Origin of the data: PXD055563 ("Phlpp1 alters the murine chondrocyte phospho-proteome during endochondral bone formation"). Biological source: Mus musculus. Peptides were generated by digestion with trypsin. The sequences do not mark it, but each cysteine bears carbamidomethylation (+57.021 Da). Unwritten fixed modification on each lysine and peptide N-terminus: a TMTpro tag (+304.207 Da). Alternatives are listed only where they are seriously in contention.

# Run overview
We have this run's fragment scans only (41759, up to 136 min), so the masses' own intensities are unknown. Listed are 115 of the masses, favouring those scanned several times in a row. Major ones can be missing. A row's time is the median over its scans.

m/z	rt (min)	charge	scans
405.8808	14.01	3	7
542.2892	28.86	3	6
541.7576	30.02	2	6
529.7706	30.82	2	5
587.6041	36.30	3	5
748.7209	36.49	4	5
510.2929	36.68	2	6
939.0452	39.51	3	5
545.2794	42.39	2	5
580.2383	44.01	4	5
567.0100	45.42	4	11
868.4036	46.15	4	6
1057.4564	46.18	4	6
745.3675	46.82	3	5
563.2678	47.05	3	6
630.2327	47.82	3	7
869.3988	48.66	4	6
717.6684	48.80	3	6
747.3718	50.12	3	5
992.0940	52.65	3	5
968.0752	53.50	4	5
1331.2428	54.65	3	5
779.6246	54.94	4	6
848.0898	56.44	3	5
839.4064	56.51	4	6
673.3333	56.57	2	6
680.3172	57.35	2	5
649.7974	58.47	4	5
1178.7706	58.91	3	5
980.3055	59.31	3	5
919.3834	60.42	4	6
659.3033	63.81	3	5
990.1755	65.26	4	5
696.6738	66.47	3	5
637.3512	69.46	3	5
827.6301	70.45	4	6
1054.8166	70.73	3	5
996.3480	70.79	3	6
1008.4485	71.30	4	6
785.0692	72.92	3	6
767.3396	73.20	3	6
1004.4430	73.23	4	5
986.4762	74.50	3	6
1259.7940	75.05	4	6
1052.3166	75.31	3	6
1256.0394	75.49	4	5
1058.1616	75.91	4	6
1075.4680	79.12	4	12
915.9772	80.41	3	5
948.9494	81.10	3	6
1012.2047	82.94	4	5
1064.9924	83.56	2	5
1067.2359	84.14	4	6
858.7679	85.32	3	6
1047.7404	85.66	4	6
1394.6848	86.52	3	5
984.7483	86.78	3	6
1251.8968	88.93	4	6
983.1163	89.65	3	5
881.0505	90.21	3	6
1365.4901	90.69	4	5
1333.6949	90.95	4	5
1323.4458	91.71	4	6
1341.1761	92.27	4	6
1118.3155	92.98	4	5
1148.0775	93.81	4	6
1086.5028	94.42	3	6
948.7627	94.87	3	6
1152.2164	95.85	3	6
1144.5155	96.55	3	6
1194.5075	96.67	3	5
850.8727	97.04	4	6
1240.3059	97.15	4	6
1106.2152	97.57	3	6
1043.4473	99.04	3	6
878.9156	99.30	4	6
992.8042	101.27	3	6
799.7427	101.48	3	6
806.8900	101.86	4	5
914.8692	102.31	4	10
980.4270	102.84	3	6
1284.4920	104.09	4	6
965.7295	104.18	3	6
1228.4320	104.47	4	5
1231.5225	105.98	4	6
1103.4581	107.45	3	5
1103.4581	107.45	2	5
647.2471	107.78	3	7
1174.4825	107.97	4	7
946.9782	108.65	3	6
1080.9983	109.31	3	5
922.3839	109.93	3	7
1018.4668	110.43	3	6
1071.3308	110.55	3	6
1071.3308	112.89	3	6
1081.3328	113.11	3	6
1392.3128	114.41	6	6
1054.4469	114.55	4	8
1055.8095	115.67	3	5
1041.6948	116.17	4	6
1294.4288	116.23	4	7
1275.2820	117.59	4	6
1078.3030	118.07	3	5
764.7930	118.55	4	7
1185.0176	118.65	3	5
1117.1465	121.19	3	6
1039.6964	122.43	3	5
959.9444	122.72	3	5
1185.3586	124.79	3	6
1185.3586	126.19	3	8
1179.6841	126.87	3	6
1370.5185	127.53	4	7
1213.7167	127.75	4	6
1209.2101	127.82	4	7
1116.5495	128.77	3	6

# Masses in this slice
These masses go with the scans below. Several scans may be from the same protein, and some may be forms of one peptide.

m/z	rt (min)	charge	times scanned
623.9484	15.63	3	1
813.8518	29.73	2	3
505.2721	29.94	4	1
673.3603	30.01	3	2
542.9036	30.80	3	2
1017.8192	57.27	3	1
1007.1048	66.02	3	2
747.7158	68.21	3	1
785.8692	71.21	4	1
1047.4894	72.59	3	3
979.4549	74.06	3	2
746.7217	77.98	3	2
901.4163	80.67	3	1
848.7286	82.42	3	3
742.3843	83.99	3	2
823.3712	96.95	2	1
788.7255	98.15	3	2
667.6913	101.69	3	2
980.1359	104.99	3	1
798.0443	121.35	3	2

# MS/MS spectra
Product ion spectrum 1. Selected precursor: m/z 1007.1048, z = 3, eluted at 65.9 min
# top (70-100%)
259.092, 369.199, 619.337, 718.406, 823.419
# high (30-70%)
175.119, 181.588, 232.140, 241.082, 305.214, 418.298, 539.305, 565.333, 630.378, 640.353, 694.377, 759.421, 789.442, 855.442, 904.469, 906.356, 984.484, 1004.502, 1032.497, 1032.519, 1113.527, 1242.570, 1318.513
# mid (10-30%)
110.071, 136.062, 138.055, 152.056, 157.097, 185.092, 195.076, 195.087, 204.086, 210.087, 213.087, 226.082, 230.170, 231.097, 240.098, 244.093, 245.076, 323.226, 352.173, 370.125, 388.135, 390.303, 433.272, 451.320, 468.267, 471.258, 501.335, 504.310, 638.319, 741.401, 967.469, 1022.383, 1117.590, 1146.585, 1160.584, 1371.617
Ranked matches:
  IM(+15.99)EETS(+79.97)GIEEEEEEENTTAVHGR: 0.65
  IM(+15.99)EET(+79.97)SGIEEEEEEENTTAVHGR: 0.35
Assigned peaks, assuming the first:
175.119: y1
232.140: y2
369.199: y3
468.267: y4
539.305: y5
640.353: y6
741.401: y7
855.442: y8
984.484: y9
1113.527: y10
1242.570: y11
1371.617: y12
418.298: b1
565.333: b2
694.377: b3
823.419: b4
352.173: y3-NH3
501.335: b2-CH4SO
630.378: b3-CH4SO
759.421: b4-CH4SO
390.303: a1
370.125: int EEE-H2O
388.135: int EEE
110.071: Imm-H
305.214: whole tag

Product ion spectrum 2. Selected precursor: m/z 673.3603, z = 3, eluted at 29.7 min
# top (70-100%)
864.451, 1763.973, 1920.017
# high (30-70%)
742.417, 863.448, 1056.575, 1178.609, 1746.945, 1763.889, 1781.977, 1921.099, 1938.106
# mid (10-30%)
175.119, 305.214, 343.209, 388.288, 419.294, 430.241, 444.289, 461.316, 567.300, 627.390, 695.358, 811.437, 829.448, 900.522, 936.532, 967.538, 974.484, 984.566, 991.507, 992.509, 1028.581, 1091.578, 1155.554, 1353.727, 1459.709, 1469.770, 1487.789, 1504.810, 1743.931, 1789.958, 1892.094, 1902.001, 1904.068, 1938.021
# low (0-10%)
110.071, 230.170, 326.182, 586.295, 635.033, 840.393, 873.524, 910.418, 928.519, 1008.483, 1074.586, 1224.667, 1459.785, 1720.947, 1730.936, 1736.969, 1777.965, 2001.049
Ranked matches:
  RPSNRS(+79.97)PTSAEK: 0.85
  another sequence or form: 0.15
Assigned peaks:
936.532: y6
461.316: b1
1459.785: y11-H3PO4
627.390: b3-H2O
742.417: b4-NH3
984.566: b6-H3PO4
1469.770: b11-H3PO4
305.214: whole tag

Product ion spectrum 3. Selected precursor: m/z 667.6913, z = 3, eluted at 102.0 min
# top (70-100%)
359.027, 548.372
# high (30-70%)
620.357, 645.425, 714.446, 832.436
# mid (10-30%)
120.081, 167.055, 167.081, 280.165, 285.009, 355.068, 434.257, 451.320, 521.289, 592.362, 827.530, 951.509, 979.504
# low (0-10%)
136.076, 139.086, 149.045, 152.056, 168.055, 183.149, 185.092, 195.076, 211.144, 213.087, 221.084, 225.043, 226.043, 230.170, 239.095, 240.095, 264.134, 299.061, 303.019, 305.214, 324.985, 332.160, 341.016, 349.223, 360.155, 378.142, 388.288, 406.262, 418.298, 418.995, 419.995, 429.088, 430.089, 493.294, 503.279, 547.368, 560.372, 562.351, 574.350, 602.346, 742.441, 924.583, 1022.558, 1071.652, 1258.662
Ranked matches:
  ESVPDFPLS(+79.97)PPK: 0.99
Assigned peaks:
451.320: y1
548.372: y2
645.425: y3
1022.558: y6
434.257: b1
521.289: b2
620.357: b3
832.436: b5
979.504: b6
714.446: y4-H3PO4
827.530: y5-H3PO4
924.583: y6-H3PO4
1071.652: y7-H3PO4
503.279: b2-H2O
602.346: b3-H2O
1258.662: b9-H3PO4
406.262: a1
493.294: a2
592.362: a3
951.509: a6
183.149: int PL-CO
185.092: int PD-CO
211.144: int PL
213.087: int PD
360.155: int PDF
378.142: int PLS(+79.97)
120.081: Imm-F
305.214: whole tag

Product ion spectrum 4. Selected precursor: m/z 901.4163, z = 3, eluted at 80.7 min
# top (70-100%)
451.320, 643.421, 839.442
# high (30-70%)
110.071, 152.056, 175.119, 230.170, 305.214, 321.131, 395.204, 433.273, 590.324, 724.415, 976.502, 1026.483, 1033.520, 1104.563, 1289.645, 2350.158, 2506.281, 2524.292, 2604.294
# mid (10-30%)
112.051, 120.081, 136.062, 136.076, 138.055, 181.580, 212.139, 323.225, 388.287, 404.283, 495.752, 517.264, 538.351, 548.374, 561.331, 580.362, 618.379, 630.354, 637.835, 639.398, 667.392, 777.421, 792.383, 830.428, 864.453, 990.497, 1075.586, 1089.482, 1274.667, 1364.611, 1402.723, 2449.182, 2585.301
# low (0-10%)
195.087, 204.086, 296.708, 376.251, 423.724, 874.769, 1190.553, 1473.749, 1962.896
Ranked matches:
  QQS(+79.97)FSGS(+79.97)LEGLAGHDGSEK: 0.80
  QQSFS(+79.97)GS(+79.97)LEGLAGHDGSEK: 0.15
Assigned peaks, assuming the first:
451.320: y1
580.362: y2
667.392: y3
724.415: y4
839.442: y5
976.502: y6
1033.520: y7
517.264: y7++
1104.563: y8
1274.667: y10
637.835: y10++
433.273: b1
561.331: b2
630.354: b3-H3PO4
777.421: b4-H3PO4
864.453: b5-H3PO4
110.071: Imm-H
120.081: Imm-F
305.214: whole tag

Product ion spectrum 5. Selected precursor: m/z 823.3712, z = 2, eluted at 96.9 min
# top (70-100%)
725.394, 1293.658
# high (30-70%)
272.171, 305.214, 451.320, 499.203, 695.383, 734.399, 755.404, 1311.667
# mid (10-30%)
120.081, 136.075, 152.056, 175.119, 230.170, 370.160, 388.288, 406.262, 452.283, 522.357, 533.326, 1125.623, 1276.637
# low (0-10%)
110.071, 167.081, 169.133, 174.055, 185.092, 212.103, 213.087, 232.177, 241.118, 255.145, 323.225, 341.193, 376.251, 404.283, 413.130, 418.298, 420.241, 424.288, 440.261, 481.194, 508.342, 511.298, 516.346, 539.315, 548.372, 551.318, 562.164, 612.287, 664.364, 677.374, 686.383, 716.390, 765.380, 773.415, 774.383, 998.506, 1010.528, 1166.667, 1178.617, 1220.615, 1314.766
Ranked matches:
  FSFS(+79.97)PSAVS(+79.97)PR: 0.95
  FSFSPS(+79.97)AVS(+79.97)PR: 0.05
Assigned peaks, assuming the first:
175.119: y1
272.171: y2
452.283: b1
539.315: b2
686.383: b3
255.145: y2-NH3
341.193: y3-H3PO4
440.261: y4-H3PO4
511.298: y5-H3PO4
695.383: y7-H3PO4
755.404: b4-H3PO4
1010.528: b7-H3PO4
424.288: a1
774.383: precursor-H3PO4++
120.081: Imm-F
305.214: whole tag

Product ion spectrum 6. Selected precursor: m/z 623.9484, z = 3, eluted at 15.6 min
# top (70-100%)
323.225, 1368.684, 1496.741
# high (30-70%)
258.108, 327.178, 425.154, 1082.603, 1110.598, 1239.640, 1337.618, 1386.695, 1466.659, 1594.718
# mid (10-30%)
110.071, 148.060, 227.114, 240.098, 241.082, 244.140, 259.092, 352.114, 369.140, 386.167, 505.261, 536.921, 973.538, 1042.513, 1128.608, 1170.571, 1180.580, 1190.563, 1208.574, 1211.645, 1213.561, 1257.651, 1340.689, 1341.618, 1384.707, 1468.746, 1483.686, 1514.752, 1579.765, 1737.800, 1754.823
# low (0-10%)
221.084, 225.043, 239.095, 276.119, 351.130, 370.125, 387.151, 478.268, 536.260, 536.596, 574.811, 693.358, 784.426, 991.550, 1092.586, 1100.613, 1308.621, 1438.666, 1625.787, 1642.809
Ranked matches:
  SRTPS(+79.97)ASHEEQQE: 0.40
  SRT(+79.97)PSASHEEQQE: 0.40
  SRTPSAS(+79.97)HEEQQE: 0.10
  S(+79.97)RTPSASHEEQQE: 0.05
Assigned peaks, assuming the first:
148.060: y1
276.119: y2
536.260: b7++
1208.574: b8
1337.618: b9
1466.659: b10
1594.718: b11
258.108: y2-H2O
259.092: y2-NH3
386.167: y3-H2O
387.151: y3-NH3
973.538: b7-H3PO4
1110.598: b8-H3PO4
1190.563: b8-H2O
1239.640: b9-H3PO4
1368.684: b10-H3PO4
1496.741: b11-H3PO4
1180.580: a8
1438.666: a10
110.071: Imm-H

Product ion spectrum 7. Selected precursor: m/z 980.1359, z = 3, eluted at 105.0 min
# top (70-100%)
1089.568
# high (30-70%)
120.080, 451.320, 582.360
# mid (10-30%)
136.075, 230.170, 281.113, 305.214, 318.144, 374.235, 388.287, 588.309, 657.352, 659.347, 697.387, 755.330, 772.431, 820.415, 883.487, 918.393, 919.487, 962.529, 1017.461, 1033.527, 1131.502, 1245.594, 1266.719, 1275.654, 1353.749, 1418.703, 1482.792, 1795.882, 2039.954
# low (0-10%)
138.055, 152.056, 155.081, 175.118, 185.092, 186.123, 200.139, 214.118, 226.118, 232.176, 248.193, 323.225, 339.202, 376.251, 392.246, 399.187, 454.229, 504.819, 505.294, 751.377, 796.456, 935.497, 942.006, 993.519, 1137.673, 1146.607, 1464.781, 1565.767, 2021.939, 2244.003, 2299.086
Ranked matches:
  S(+79.97)PGEYVNIEFGSGQPGYLAGPATSR: 0.99
Assigned peaks:
175.118: y1
588.309: y6
659.347: y7
772.431: y8
935.497: y9
1089.568: y11
1418.703: y15
1565.767: y16
755.330: b4
918.393: b5
1017.461: b6
1131.502: b7
657.352: b4-H3PO4
820.415: b5-H3PO4
919.487: b6-H3PO4
1033.527: b7-H3PO4
1146.607: b8-H3PO4
1275.654: b9-H3PO4
155.081: int PG
186.123: int VN-CO
214.118: int VN
226.118: int QP
318.144: int PGY
339.202: int LAGP
120.080: Imm-F
136.075: Imm-Y
305.214: whole tag

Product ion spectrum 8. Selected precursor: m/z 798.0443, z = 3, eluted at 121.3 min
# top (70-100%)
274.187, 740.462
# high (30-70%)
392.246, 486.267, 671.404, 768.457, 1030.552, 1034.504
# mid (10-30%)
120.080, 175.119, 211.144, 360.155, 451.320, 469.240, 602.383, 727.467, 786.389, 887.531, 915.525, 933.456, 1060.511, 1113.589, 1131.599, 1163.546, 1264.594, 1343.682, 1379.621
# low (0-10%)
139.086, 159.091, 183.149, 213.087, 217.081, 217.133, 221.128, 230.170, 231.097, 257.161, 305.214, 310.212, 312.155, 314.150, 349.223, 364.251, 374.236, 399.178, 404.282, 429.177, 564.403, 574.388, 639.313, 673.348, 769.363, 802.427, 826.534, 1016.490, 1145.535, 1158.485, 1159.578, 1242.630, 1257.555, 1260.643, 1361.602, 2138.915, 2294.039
Ranked matches:
  SPLS(+79.97)PFDTETFNWPDVR: 0.99
Assigned peaks:
175.119: y1
274.187: y2
486.267: y4
786.389: y6
933.456: y7
1034.504: y8
1163.546: y9
1264.594: y10
1379.621: y11
392.246: b1
602.383: b3
257.161: y2-NH3
469.240: y4-NH3
769.363: y6-NH3
1016.490: y8-H2O
1145.535: y9-H2O
1361.602: y11-H2O
671.404: b4-H3PO4
768.457: b5-H3PO4
915.525: b6-H3PO4
1030.552: b7-H3PO4
1131.599: b8-H3PO4
1260.643: b9-H3PO4
364.251: a1
574.388: a3
183.149: int PL-CO
211.144: int PL
213.087: int PD
217.081: int DT
231.097: int TE
312.155: int PDV
360.155: int PFD
120.080: Imm-F
159.091: Imm-W
305.214: whole tag

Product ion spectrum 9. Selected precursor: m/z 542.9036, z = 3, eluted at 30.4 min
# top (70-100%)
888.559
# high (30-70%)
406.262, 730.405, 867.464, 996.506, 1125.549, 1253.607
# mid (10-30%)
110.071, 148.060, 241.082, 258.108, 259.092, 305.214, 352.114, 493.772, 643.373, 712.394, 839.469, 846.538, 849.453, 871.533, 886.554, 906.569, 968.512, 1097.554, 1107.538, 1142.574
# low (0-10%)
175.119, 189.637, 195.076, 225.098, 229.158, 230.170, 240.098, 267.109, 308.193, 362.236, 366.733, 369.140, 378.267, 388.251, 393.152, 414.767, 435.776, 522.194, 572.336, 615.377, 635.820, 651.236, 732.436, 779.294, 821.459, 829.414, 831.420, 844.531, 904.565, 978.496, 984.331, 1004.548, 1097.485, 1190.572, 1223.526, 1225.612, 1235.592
Ranked matches:
  TPS(+79.97)ASHEEQQE: 0.55
  TPSAS(+79.97)HEEQQE: 0.40
Assigned peaks, assuming the first:
148.060: y1
406.262: b1
1223.526: b8
258.108: y2-H2O
259.092: y2-NH3
572.336: b3-H3PO4
643.373: b4-H3PO4
730.405: b5-H3PO4
867.464: b6-H3PO4
996.506: b7-H3PO4
1125.549: b8-H3PO4
1253.607: b9-H3PO4
378.267: a1
225.098: int SH
267.109: int HE
110.071: Imm-H
305.214: whole tag

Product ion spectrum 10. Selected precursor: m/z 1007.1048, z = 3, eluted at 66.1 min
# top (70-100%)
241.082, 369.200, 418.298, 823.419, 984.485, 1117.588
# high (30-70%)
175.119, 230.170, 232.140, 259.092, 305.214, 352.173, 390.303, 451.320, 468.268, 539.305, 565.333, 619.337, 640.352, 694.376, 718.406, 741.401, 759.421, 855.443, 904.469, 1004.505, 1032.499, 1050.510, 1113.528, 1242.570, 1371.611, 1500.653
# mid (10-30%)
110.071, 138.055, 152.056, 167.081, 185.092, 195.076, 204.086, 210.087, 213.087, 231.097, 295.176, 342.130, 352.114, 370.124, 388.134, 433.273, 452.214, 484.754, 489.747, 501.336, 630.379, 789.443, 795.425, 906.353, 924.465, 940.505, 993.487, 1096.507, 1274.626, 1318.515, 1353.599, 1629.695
Ranked matches:
  IM(+15.99)EETS(+79.97)GIEEEEEEENTTAVHGR: 0.98
Assigned peaks:
175.119: y1
232.140: y2
369.200: y3
468.268: y4
539.305: y5
640.352: y6
741.401: y7
855.443: y8
984.485: y9
1113.528: y10
1242.570: y11
1371.611: y12
1500.653: y13
1629.695: y14
418.298: b1
565.333: b2
694.376: b3
823.419: b4
924.465: b5
352.173: y3-NH3
1096.507: y10-NH3
1353.599: y12-H2O
501.336: b2-CH4SO
630.379: b3-CH4SO
759.421: b4-CH4SO
993.487: b6-H3PO4
1050.510: b7-H3PO4
390.303: a1
795.425: a4
213.087: int ET-H2O
231.097: int ET
241.082: int EE-H2O
259.092: int EE
370.124: int EEE-H2O
388.134: int EEE
110.071: Imm-H
305.214: whole tag

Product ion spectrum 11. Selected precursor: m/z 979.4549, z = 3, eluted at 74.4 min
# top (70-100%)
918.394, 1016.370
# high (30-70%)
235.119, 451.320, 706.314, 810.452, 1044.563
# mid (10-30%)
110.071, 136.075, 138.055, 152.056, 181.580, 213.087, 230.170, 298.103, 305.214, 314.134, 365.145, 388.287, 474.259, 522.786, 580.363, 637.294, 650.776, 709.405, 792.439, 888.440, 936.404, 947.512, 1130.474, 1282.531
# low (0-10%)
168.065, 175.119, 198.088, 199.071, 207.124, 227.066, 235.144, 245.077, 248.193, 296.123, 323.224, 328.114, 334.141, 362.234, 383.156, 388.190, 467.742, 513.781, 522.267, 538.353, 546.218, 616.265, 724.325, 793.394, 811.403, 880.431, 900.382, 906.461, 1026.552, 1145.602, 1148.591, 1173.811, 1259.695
Ranked matches:
  GCDS(+79.97)PDPDTSYVLTPHTEEK: 0.98
Assigned peaks:
451.320: y1
580.363: y2
709.405: y3
810.452: y4
947.512: y5
474.259: y5++
1044.563: y6
522.786: y6++
1145.602: y7
362.234: b1
522.267: b2
637.294: b3
1016.370: b6
792.439: y4-H2O
1026.552: y6-H2O
513.781: y6-H2O++
706.314: b4-H3PO4
918.394: b6-H3PO4
1130.474: b8-H3PO4
207.124: int PH-CO
213.087: int PD
235.119: int PH
296.123: int PDT-H2O
314.134: int PDT
328.114: int DPD
110.071: Imm-H
136.075: Imm-Y
305.214: whole tag

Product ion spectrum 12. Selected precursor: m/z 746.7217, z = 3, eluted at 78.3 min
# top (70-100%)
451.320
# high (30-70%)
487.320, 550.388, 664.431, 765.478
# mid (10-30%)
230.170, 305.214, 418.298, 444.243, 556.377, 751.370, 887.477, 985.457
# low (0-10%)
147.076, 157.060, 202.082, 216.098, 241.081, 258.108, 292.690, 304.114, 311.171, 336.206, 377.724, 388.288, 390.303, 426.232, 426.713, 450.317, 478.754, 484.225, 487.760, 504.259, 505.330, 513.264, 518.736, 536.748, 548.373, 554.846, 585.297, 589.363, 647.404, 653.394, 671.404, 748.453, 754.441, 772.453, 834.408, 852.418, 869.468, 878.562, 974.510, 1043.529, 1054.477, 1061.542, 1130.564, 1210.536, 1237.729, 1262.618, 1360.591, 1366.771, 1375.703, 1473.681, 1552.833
Ranked matches:
  LS(+79.97)PSTDSSSNLTNVK: 0.99
Assigned peaks:
451.320: y1
550.388: y2
664.431: y3
765.478: y4
878.562: y5
418.298: b1
585.297: b2
985.457: b6
1360.591: b10
1473.681: b11
647.404: y3-NH3
748.453: y4-NH3
487.320: b2-H3PO4
671.404: b4-H3PO4
751.370: b4-H2O
772.453: b5-H3PO4
852.418: b5-H2O
887.477: b6-H3PO4
974.510: b7-H3PO4
1054.477: b7-H2O
1061.542: b8-H3PO4
1262.618: b10-H3PO4
1375.703: b11-H3PO4
390.303: a1
202.082: int SN
216.098: int TN
304.114: int STD
305.214: whole tag

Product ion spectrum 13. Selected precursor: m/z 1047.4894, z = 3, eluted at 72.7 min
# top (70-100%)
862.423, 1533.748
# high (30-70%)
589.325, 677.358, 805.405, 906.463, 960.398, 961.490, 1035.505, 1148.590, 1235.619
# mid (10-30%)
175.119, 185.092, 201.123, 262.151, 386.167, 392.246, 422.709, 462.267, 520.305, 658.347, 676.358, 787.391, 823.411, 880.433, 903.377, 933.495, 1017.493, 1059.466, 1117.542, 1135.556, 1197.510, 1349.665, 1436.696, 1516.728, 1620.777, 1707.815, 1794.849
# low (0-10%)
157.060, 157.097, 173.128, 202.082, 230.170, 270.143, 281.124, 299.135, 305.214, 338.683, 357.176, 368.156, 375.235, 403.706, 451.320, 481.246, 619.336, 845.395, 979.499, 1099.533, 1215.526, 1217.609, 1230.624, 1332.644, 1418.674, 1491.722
Ranked matches:
  SQS(+79.97)SEGVSSLSSSPSNSLETQSQSLSR: 0.80
  SQSS(+79.97)EGVSSLSSSPSNSLETQSQSLSR: 0.20
Assigned peaks, assuming the first:
175.119: y1
262.151: y2
375.235: y3
462.267: y4
677.358: y6
906.463: y8
1035.505: y9
1148.590: y10
1235.619: y11
1349.665: y12
1436.696: y13
1533.748: y14
1620.777: y15
1707.815: y16
1794.849: y17
392.246: b1
520.305: b2
903.377: b5
960.398: b6
1059.466: b7
1017.493: y9-H2O
1217.609: y11-H2O
1332.644: y12-NH3
1418.674: y13-H2O
1516.728: y14-NH3
589.325: b3-H3PO4
676.358: b4-H3PO4
862.423: b6-H3PO4
961.490: b7-H3PO4
1135.556: b9-H3PO4
1215.526: b9-H2O
157.097: int GV
173.128: int SL-CO
185.092: int SP
201.123: int SL
202.082: int SN
281.124: int PSN-H2O
299.135: int PSN
386.167: int SPSN
305.214: whole tag

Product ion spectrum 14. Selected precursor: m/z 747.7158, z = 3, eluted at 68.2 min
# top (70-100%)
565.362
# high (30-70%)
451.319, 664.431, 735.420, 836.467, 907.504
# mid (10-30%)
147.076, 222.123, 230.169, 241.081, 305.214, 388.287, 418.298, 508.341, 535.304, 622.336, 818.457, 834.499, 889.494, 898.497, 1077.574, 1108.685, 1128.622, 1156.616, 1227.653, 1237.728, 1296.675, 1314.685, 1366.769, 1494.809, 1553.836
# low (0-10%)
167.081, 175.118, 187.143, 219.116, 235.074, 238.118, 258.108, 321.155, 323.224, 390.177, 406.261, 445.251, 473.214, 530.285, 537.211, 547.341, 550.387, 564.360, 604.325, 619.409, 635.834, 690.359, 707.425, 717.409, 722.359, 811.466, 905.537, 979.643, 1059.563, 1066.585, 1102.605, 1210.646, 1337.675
Ranked matches:
  TESITATS(+79.97)PASM(+15.99)VGGK: 0.95
Assigned peaks:
451.319: y1
508.341: y2
565.362: y3
664.431: y4
811.466: y5
898.497: y6
1066.585: y8
406.261: b1
535.304: b2
622.336: b3
735.420: b4
836.467: b5
907.504: b6
834.499: y6-CH4SO
905.537: y7-CH4SO
604.325: b3-H2O
717.409: b4-H2O
818.457: b5-H2O
889.494: b6-H2O
1077.574: b8-H3PO4
707.425: a4
235.074: int SM(+15.99)
305.214: whole tag

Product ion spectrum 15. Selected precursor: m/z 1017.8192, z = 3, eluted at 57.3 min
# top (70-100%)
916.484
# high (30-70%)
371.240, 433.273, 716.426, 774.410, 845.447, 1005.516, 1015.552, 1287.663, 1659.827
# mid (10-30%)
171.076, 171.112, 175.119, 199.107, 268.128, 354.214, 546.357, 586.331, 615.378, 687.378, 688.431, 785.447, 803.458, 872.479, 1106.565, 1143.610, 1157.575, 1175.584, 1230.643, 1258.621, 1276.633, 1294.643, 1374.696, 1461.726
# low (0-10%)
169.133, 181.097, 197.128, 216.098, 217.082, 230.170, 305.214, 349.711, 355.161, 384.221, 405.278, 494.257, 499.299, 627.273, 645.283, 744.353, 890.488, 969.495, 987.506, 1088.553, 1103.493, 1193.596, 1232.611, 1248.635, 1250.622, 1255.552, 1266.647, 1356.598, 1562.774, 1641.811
Ranked matches:
  QLS(+79.97)TSSDTSTPTSSGSQVAASTSQPVR: 0.80
  QLST(+79.97)SSDTSTPTSSGSQVAASTSQPVR: 0.10
  QLSTS(+79.97)SDTSTPTSSGSQVAASTSQPVR: 0.10
Assigned peaks, assuming the first:
175.119: y1
371.240: y3
499.299: y4
586.331: y5
687.378: y6
774.410: y7
845.447: y8
916.484: y9
1015.552: y10
1143.610: y11
1230.643: y12
1287.663: y13
1374.696: y14
1461.726: y15
1562.774: y16
1659.827: y17
433.273: b1
546.357: b2
1103.493: b7
354.214: y3-NH3
1641.811: y17-H2O
615.378: b3-H3PO4
716.426: b4-H3PO4
803.458: b5-H3PO4
890.488: b6-H3PO4
1005.516: b7-H3PO4
1106.565: b8-H3PO4
1193.596: b9-H3PO4
1294.643: b10-H3PO4
405.278: a1
169.133: int PV-CO
171.112: int VA
181.097: int TP-H2O
197.128: int PV
199.107: int TP
216.098: int SQ
217.082: int DT
305.214: whole tag

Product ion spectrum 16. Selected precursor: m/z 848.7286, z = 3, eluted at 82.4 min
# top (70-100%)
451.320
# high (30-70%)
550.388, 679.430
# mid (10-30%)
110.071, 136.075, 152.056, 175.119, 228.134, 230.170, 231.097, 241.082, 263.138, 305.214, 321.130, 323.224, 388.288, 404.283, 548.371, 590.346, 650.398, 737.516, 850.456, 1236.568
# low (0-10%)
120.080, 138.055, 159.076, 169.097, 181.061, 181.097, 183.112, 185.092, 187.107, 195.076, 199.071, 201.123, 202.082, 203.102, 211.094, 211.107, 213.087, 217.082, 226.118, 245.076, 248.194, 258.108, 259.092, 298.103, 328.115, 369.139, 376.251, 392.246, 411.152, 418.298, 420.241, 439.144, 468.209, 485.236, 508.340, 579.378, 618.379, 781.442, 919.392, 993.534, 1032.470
Ranked matches: not identified

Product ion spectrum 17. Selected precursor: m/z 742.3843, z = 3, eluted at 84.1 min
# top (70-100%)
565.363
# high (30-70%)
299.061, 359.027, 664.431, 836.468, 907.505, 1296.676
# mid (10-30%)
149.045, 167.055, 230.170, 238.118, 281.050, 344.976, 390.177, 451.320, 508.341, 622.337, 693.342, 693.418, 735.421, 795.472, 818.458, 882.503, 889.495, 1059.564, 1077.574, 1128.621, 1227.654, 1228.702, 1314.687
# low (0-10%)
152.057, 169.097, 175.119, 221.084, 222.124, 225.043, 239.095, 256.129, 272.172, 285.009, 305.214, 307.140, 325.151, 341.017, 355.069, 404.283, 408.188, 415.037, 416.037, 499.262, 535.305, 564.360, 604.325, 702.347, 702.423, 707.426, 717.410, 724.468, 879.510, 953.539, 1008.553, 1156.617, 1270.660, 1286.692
Against scan 14, this peptide measures about 15.99 Da lighter. Shared peaks include that scan's b3, b4, b5, b6, y1, y2, y3 and y4. Moved by the same mass: scan 14's y5 to 795.472, y6 to 882.503.
Ranked matches:
  TESITATS(+79.97)PASMVGGK: 0.99
Assigned peaks:
451.320: y1
508.341: y2
565.363: y3
664.431: y4
795.472: y5
882.503: y6
953.539: y7
535.305: b2
622.337: b3
735.421: b4
836.468: b5
907.505: b6
1008.553: b7
604.325: b3-H2O
717.410: b4-H2O
818.458: b5-H2O
889.495: b6-H2O
1077.574: b8-H3PO4
707.426: a4
879.510: a6
169.097: int PA
238.118: int PAS-H2O
256.129: int PAS
305.214: whole tag

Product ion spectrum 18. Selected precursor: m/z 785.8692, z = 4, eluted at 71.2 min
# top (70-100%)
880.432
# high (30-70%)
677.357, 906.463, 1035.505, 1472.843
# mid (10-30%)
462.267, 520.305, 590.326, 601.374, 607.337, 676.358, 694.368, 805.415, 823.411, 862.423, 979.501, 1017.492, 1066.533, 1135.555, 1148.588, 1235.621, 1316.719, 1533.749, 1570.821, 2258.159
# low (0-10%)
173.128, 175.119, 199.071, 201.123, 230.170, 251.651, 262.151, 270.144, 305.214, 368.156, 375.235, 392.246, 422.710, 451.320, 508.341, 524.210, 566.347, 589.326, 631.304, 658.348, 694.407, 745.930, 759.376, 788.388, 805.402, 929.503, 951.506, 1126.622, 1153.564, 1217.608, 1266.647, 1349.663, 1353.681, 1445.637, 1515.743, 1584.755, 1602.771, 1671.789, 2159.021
Ranked matches:
  SQSSEGVSSLSSS(+79.97)PSNSLETQSQSLSR: 0.90
  SQSSEGVSSLSS(+79.97)SPSNSLETQSQSLSR: 0.05
Assigned peaks, assuming the first:
175.119: y1
262.151: y2
375.235: y3
462.267: y4
590.326: y5
677.357: y6
805.415: y7
906.463: y8
1035.505: y9
1148.588: y10
1235.621: y11
1349.663: y12
1533.749: y14
392.246: b1
520.305: b2
607.337: b3
694.368: b4
823.411: b5
880.432: b6
979.501: b7
1066.533: b8
1153.564: b9
1266.647: b10
1353.681: b11
788.388: y7-NH3
1017.492: y9-H2O
1217.608: y11-H2O
1515.743: y14-H2O
1602.771: y15-H3PO4
589.326: b3-H2O
676.358: b4-H2O
805.402: b5-H2O
862.423: b6-H2O
1135.555: b9-H2O
951.506: a7
173.128: int SL-CO
201.123: int SL
305.214: whole tag

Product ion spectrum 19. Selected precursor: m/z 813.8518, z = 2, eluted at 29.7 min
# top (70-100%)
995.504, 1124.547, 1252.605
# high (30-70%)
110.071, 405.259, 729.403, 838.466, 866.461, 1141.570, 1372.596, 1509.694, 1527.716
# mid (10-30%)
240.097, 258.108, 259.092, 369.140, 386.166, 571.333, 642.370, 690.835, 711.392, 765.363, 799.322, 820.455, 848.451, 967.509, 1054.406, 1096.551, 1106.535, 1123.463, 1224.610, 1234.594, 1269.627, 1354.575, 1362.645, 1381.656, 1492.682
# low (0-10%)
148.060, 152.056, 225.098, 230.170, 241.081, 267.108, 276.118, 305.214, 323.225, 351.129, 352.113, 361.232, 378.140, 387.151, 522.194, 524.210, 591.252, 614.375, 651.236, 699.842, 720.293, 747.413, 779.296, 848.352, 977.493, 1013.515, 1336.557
Ranked matches:
  TPSAS(+79.97)HEEQQE: 0.50
  T(+79.97)PSASHEEQQE: 0.20
  TPS(+79.97)ASHEEQQE: 0.20
Assigned peaks, assuming the first:
148.060: y1
276.118: y2
799.322: y6
258.108: y2-H2O
259.092: y2-NH3
386.166: y3-H2O
387.151: y3-NH3
1123.463: y10-H3PO4
1381.656: b10-H3PO4
110.071: Imm-H
305.214: whole tag

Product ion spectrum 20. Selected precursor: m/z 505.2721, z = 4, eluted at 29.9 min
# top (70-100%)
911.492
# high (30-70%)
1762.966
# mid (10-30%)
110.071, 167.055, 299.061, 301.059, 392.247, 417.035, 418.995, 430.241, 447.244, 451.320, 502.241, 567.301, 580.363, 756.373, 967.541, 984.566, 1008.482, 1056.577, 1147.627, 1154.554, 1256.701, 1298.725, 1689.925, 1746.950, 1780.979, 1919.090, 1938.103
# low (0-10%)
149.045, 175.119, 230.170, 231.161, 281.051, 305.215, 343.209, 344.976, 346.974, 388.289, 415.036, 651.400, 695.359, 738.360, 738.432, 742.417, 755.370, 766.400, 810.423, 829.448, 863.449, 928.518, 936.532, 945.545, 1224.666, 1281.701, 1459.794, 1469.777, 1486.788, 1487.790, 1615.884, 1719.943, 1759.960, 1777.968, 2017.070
Ranked matches:
  RPSNRS(+79.97)PTSAEK: 0.85
  another sequence or form: 0.15
Assigned peaks:
451.320: y1
580.363: y2
651.400: y3
738.432: y4
936.532: y6
231.161: b1++
1459.794: y11-H3PO4
742.417: b4-NH3
984.566: b6-H3PO4
1469.777: b11-H3PO4
305.215: whole tag

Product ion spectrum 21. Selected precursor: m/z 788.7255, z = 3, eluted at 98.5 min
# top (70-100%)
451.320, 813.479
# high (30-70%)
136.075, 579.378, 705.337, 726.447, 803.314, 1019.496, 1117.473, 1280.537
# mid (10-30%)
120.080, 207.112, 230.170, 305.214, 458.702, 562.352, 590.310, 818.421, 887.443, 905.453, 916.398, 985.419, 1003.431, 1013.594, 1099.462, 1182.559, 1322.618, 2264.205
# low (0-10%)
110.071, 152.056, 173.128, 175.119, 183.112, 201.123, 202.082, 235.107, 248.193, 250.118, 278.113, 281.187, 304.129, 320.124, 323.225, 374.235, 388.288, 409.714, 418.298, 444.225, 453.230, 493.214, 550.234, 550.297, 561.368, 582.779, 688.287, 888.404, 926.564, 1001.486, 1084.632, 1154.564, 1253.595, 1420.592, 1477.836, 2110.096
Ranked matches:
  S(+79.97)SEDLSNYASISFQK: 0.80
  SS(+79.97)EDLSNYASISFQK: 0.15
Assigned peaks, assuming the first:
451.320: y1
579.378: y2
726.447: y3
813.479: y4
926.564: y5
1013.594: y6
1084.632: y7
688.287: b3
803.314: b4
916.398: b5
1003.431: b6
1117.473: b7
1280.537: b8
561.368: y2-H2O
562.352: y2-NH3
590.310: b3-H3PO4
705.337: b4-H3PO4
818.421: b5-H3PO4
905.453: b6-H3PO4
985.419: b6-H2O
1019.496: b7-H3PO4
1099.462: b7-H2O
1182.559: b8-H3PO4
1253.595: b9-H3PO4
1420.592: b10-H2O
888.404: a5
173.128: int LS-CO
183.112: int LS-H2O
201.123: int LS
202.082: int SN
207.112: int YA-CO
235.107: int YA
250.118: int NY-CO
278.113: int NY
120.080: Imm-F
136.075: Imm-Y
305.214: whole tag

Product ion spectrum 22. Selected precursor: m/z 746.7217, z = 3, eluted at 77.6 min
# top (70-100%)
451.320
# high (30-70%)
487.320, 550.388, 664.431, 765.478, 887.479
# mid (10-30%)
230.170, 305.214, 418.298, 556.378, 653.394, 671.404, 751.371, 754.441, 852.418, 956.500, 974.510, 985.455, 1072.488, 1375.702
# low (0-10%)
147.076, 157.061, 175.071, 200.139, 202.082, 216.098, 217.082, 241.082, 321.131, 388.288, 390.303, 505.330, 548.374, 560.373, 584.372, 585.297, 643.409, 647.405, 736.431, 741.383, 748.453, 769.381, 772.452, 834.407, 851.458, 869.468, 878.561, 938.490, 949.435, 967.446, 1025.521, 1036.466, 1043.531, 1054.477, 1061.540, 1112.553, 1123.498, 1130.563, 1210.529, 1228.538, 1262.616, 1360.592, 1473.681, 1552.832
Same precursor as scan 12. The peaks in common include that scan's b6, b10, b11, y1, y2, y3, y4 and y5.
Ranked matches:
  LS(+79.97)PSTDSSSNLTNVK: 0.99
Assigned peaks:
451.320: y1
550.388: y2
664.431: y3
765.478: y4
878.561: y5
418.298: b1
585.297: b2
769.381: b4
985.455: b6
1072.488: b7
1360.592: b10
1473.681: b11
647.405: y3-NH3
748.453: y4-NH3
487.320: b2-H3PO4
584.372: b3-H3PO4
671.404: b4-H3PO4
751.371: b4-H2O
772.452: b5-H3PO4
852.418: b5-H2O
887.479: b6-H3PO4
967.446: b6-H2O
974.510: b7-H3PO4
1054.477: b7-H2O
1061.540: b8-H3PO4
1228.538: b9-H2O
1262.616: b10-H3PO4
1375.702: b11-H3PO4
390.303: a1
741.383: a4
147.076: int SS-CO
157.061: int SS-H2O
175.071: int SS
202.082: int SN
216.098: int TN
217.082: int TD
305.214: whole tag

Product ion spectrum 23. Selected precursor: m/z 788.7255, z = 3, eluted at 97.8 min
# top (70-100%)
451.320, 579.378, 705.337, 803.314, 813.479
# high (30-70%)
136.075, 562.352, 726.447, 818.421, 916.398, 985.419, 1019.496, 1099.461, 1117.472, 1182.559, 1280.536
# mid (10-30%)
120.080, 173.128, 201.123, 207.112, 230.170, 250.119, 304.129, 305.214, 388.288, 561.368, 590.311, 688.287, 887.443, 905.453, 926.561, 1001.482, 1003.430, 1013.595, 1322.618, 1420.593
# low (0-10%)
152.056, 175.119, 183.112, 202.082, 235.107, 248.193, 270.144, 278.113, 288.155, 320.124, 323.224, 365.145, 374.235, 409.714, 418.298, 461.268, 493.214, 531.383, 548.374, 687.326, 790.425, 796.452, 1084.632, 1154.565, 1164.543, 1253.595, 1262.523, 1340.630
Ranked matches:
  S(+79.97)SEDLSNYASISFQK: 0.80
  SS(+79.97)EDLSNYASISFQK: 0.15
Assigned peaks, assuming the first:
451.320: y1
579.378: y2
726.447: y3
813.479: y4
926.561: y5
1013.595: y6
1084.632: y7
688.287: b3
803.314: b4
916.398: b5
1003.430: b6
1117.472: b7
1280.536: b8
561.368: y2-H2O
562.352: y2-NH3
796.452: y4-NH3
461.268: b2-H3PO4
590.311: b3-H3PO4
705.337: b4-H3PO4
818.421: b5-H3PO4
905.453: b6-H3PO4
985.419: b6-H2O
1019.496: b7-H3PO4
1099.461: b7-H2O
1182.559: b8-H3PO4
1262.523: b8-H2O
1253.595: b9-H3PO4
1340.630: b10-H3PO4
1420.593: b10-H2O
173.128: int LS-CO
183.112: int LS-H2O
201.123: int LS
202.082: int SN
207.112: int YA-CO
235.107: int YA
250.119: int NY-CO
270.144: int SIS-H2O
278.113: int NY
288.155: int SIS
365.145: int SNY
120.080: Imm-F
136.075: Imm-Y
305.214: whole tag

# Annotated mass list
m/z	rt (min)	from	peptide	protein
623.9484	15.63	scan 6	SRTPS(+79.97)ASHEEQQE (site uncertain)	Sgta
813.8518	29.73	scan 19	TPSAS(+79.97)HEEQQE (site uncertain)	Sgta
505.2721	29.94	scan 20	RPSNRS(+79.97)PTSAEK	Plekhg3
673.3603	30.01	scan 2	RPSNRS(+79.97)PTSAEK	Plekhg3
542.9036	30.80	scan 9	TPS(+79.97)ASHEEQQE (site uncertain)	Sgta
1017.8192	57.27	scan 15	QLS(+79.97)TSSDTSTPTSSGSQVAASTSQPVR (site uncertain)	Kansl1
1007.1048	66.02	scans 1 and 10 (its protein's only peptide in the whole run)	IM(+15.99)EETS(+79.97)GIEEEEEEENTTAVHGR	Baz2a (rests on one peptide)
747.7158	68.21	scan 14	TESITATS(+79.97)PASM(+15.99)VGGK	Irs1
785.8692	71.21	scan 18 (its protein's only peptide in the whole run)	SQSSEGVSSLSSS(+79.97)PSNSLETQSQSLSR (site uncertain)	Ube4b (rests on one peptide)
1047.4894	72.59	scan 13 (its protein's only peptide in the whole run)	SQS(+79.97)SEGVSSLSSSPSNSLETQSQSLSR (site uncertain)	Ube4b (rests on one peptide)
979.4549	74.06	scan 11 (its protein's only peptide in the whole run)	GCDS(+79.97)PDPDTSYVLTPHTEEK	Mef2a (rests on one peptide)
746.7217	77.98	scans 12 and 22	LS(+79.97)PSTDSSSNLTNVK	Kansl1
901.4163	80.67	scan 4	QQS(+79.97)FSGS(+79.97)LEGLAGHDGSEK (site uncertain)	Plekhg3
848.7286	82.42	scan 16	unassigned	-
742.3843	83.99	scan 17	TESITATS(+79.97)PASMVGGK	Irs1
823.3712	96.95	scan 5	FSFS(+79.97)PSAVS(+79.97)PR (site uncertain)	Plekhg3
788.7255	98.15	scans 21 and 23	S(+79.97)SEDLSNYASISFQK (site uncertain)	Irs1
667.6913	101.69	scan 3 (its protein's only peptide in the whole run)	ESVPDFPLS(+79.97)PPK	Stmn1 (rests on one peptide)
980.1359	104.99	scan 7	S(+79.97)PGEYVNIEFGSGQPGYLAGPATSR	Irs1
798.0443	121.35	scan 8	SPLS(+79.97)PFDTETFNWPDVR	Plekhg3

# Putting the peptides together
- Scans 2, 4, 5, 8 and 20: 4 peptides of Pleckstrin homology domain-containing family G member 3 (Plekhg3, Q4VAC9). These scans cover residues 544-562, 601-612, 1133-1143 and 1155-1171 of its 1341 residues.
- Scans 6, 9 and 19: 2 peptides of Small glutamine-rich tetratricopeptide repeat-containing protein alpha (Sgta, Q8BJU0). These scans cover residues 303-315 of its 315 residues.
- Scans 7, 14, 17, 21 and 23: 3 peptides of Insulin receptor substrate 1 (Irs1, P35569). These scans cover residues 300-315, 887-911 and 1213-1227 of its 1233 residues.
- Scans 12, 15 and 22: 2 peptides of KAT8 regulatory NSL complex subunit 1 (Kansl1, Q80TG1). These scans cover residues 248-262 and 757-783 of its 1036 residues.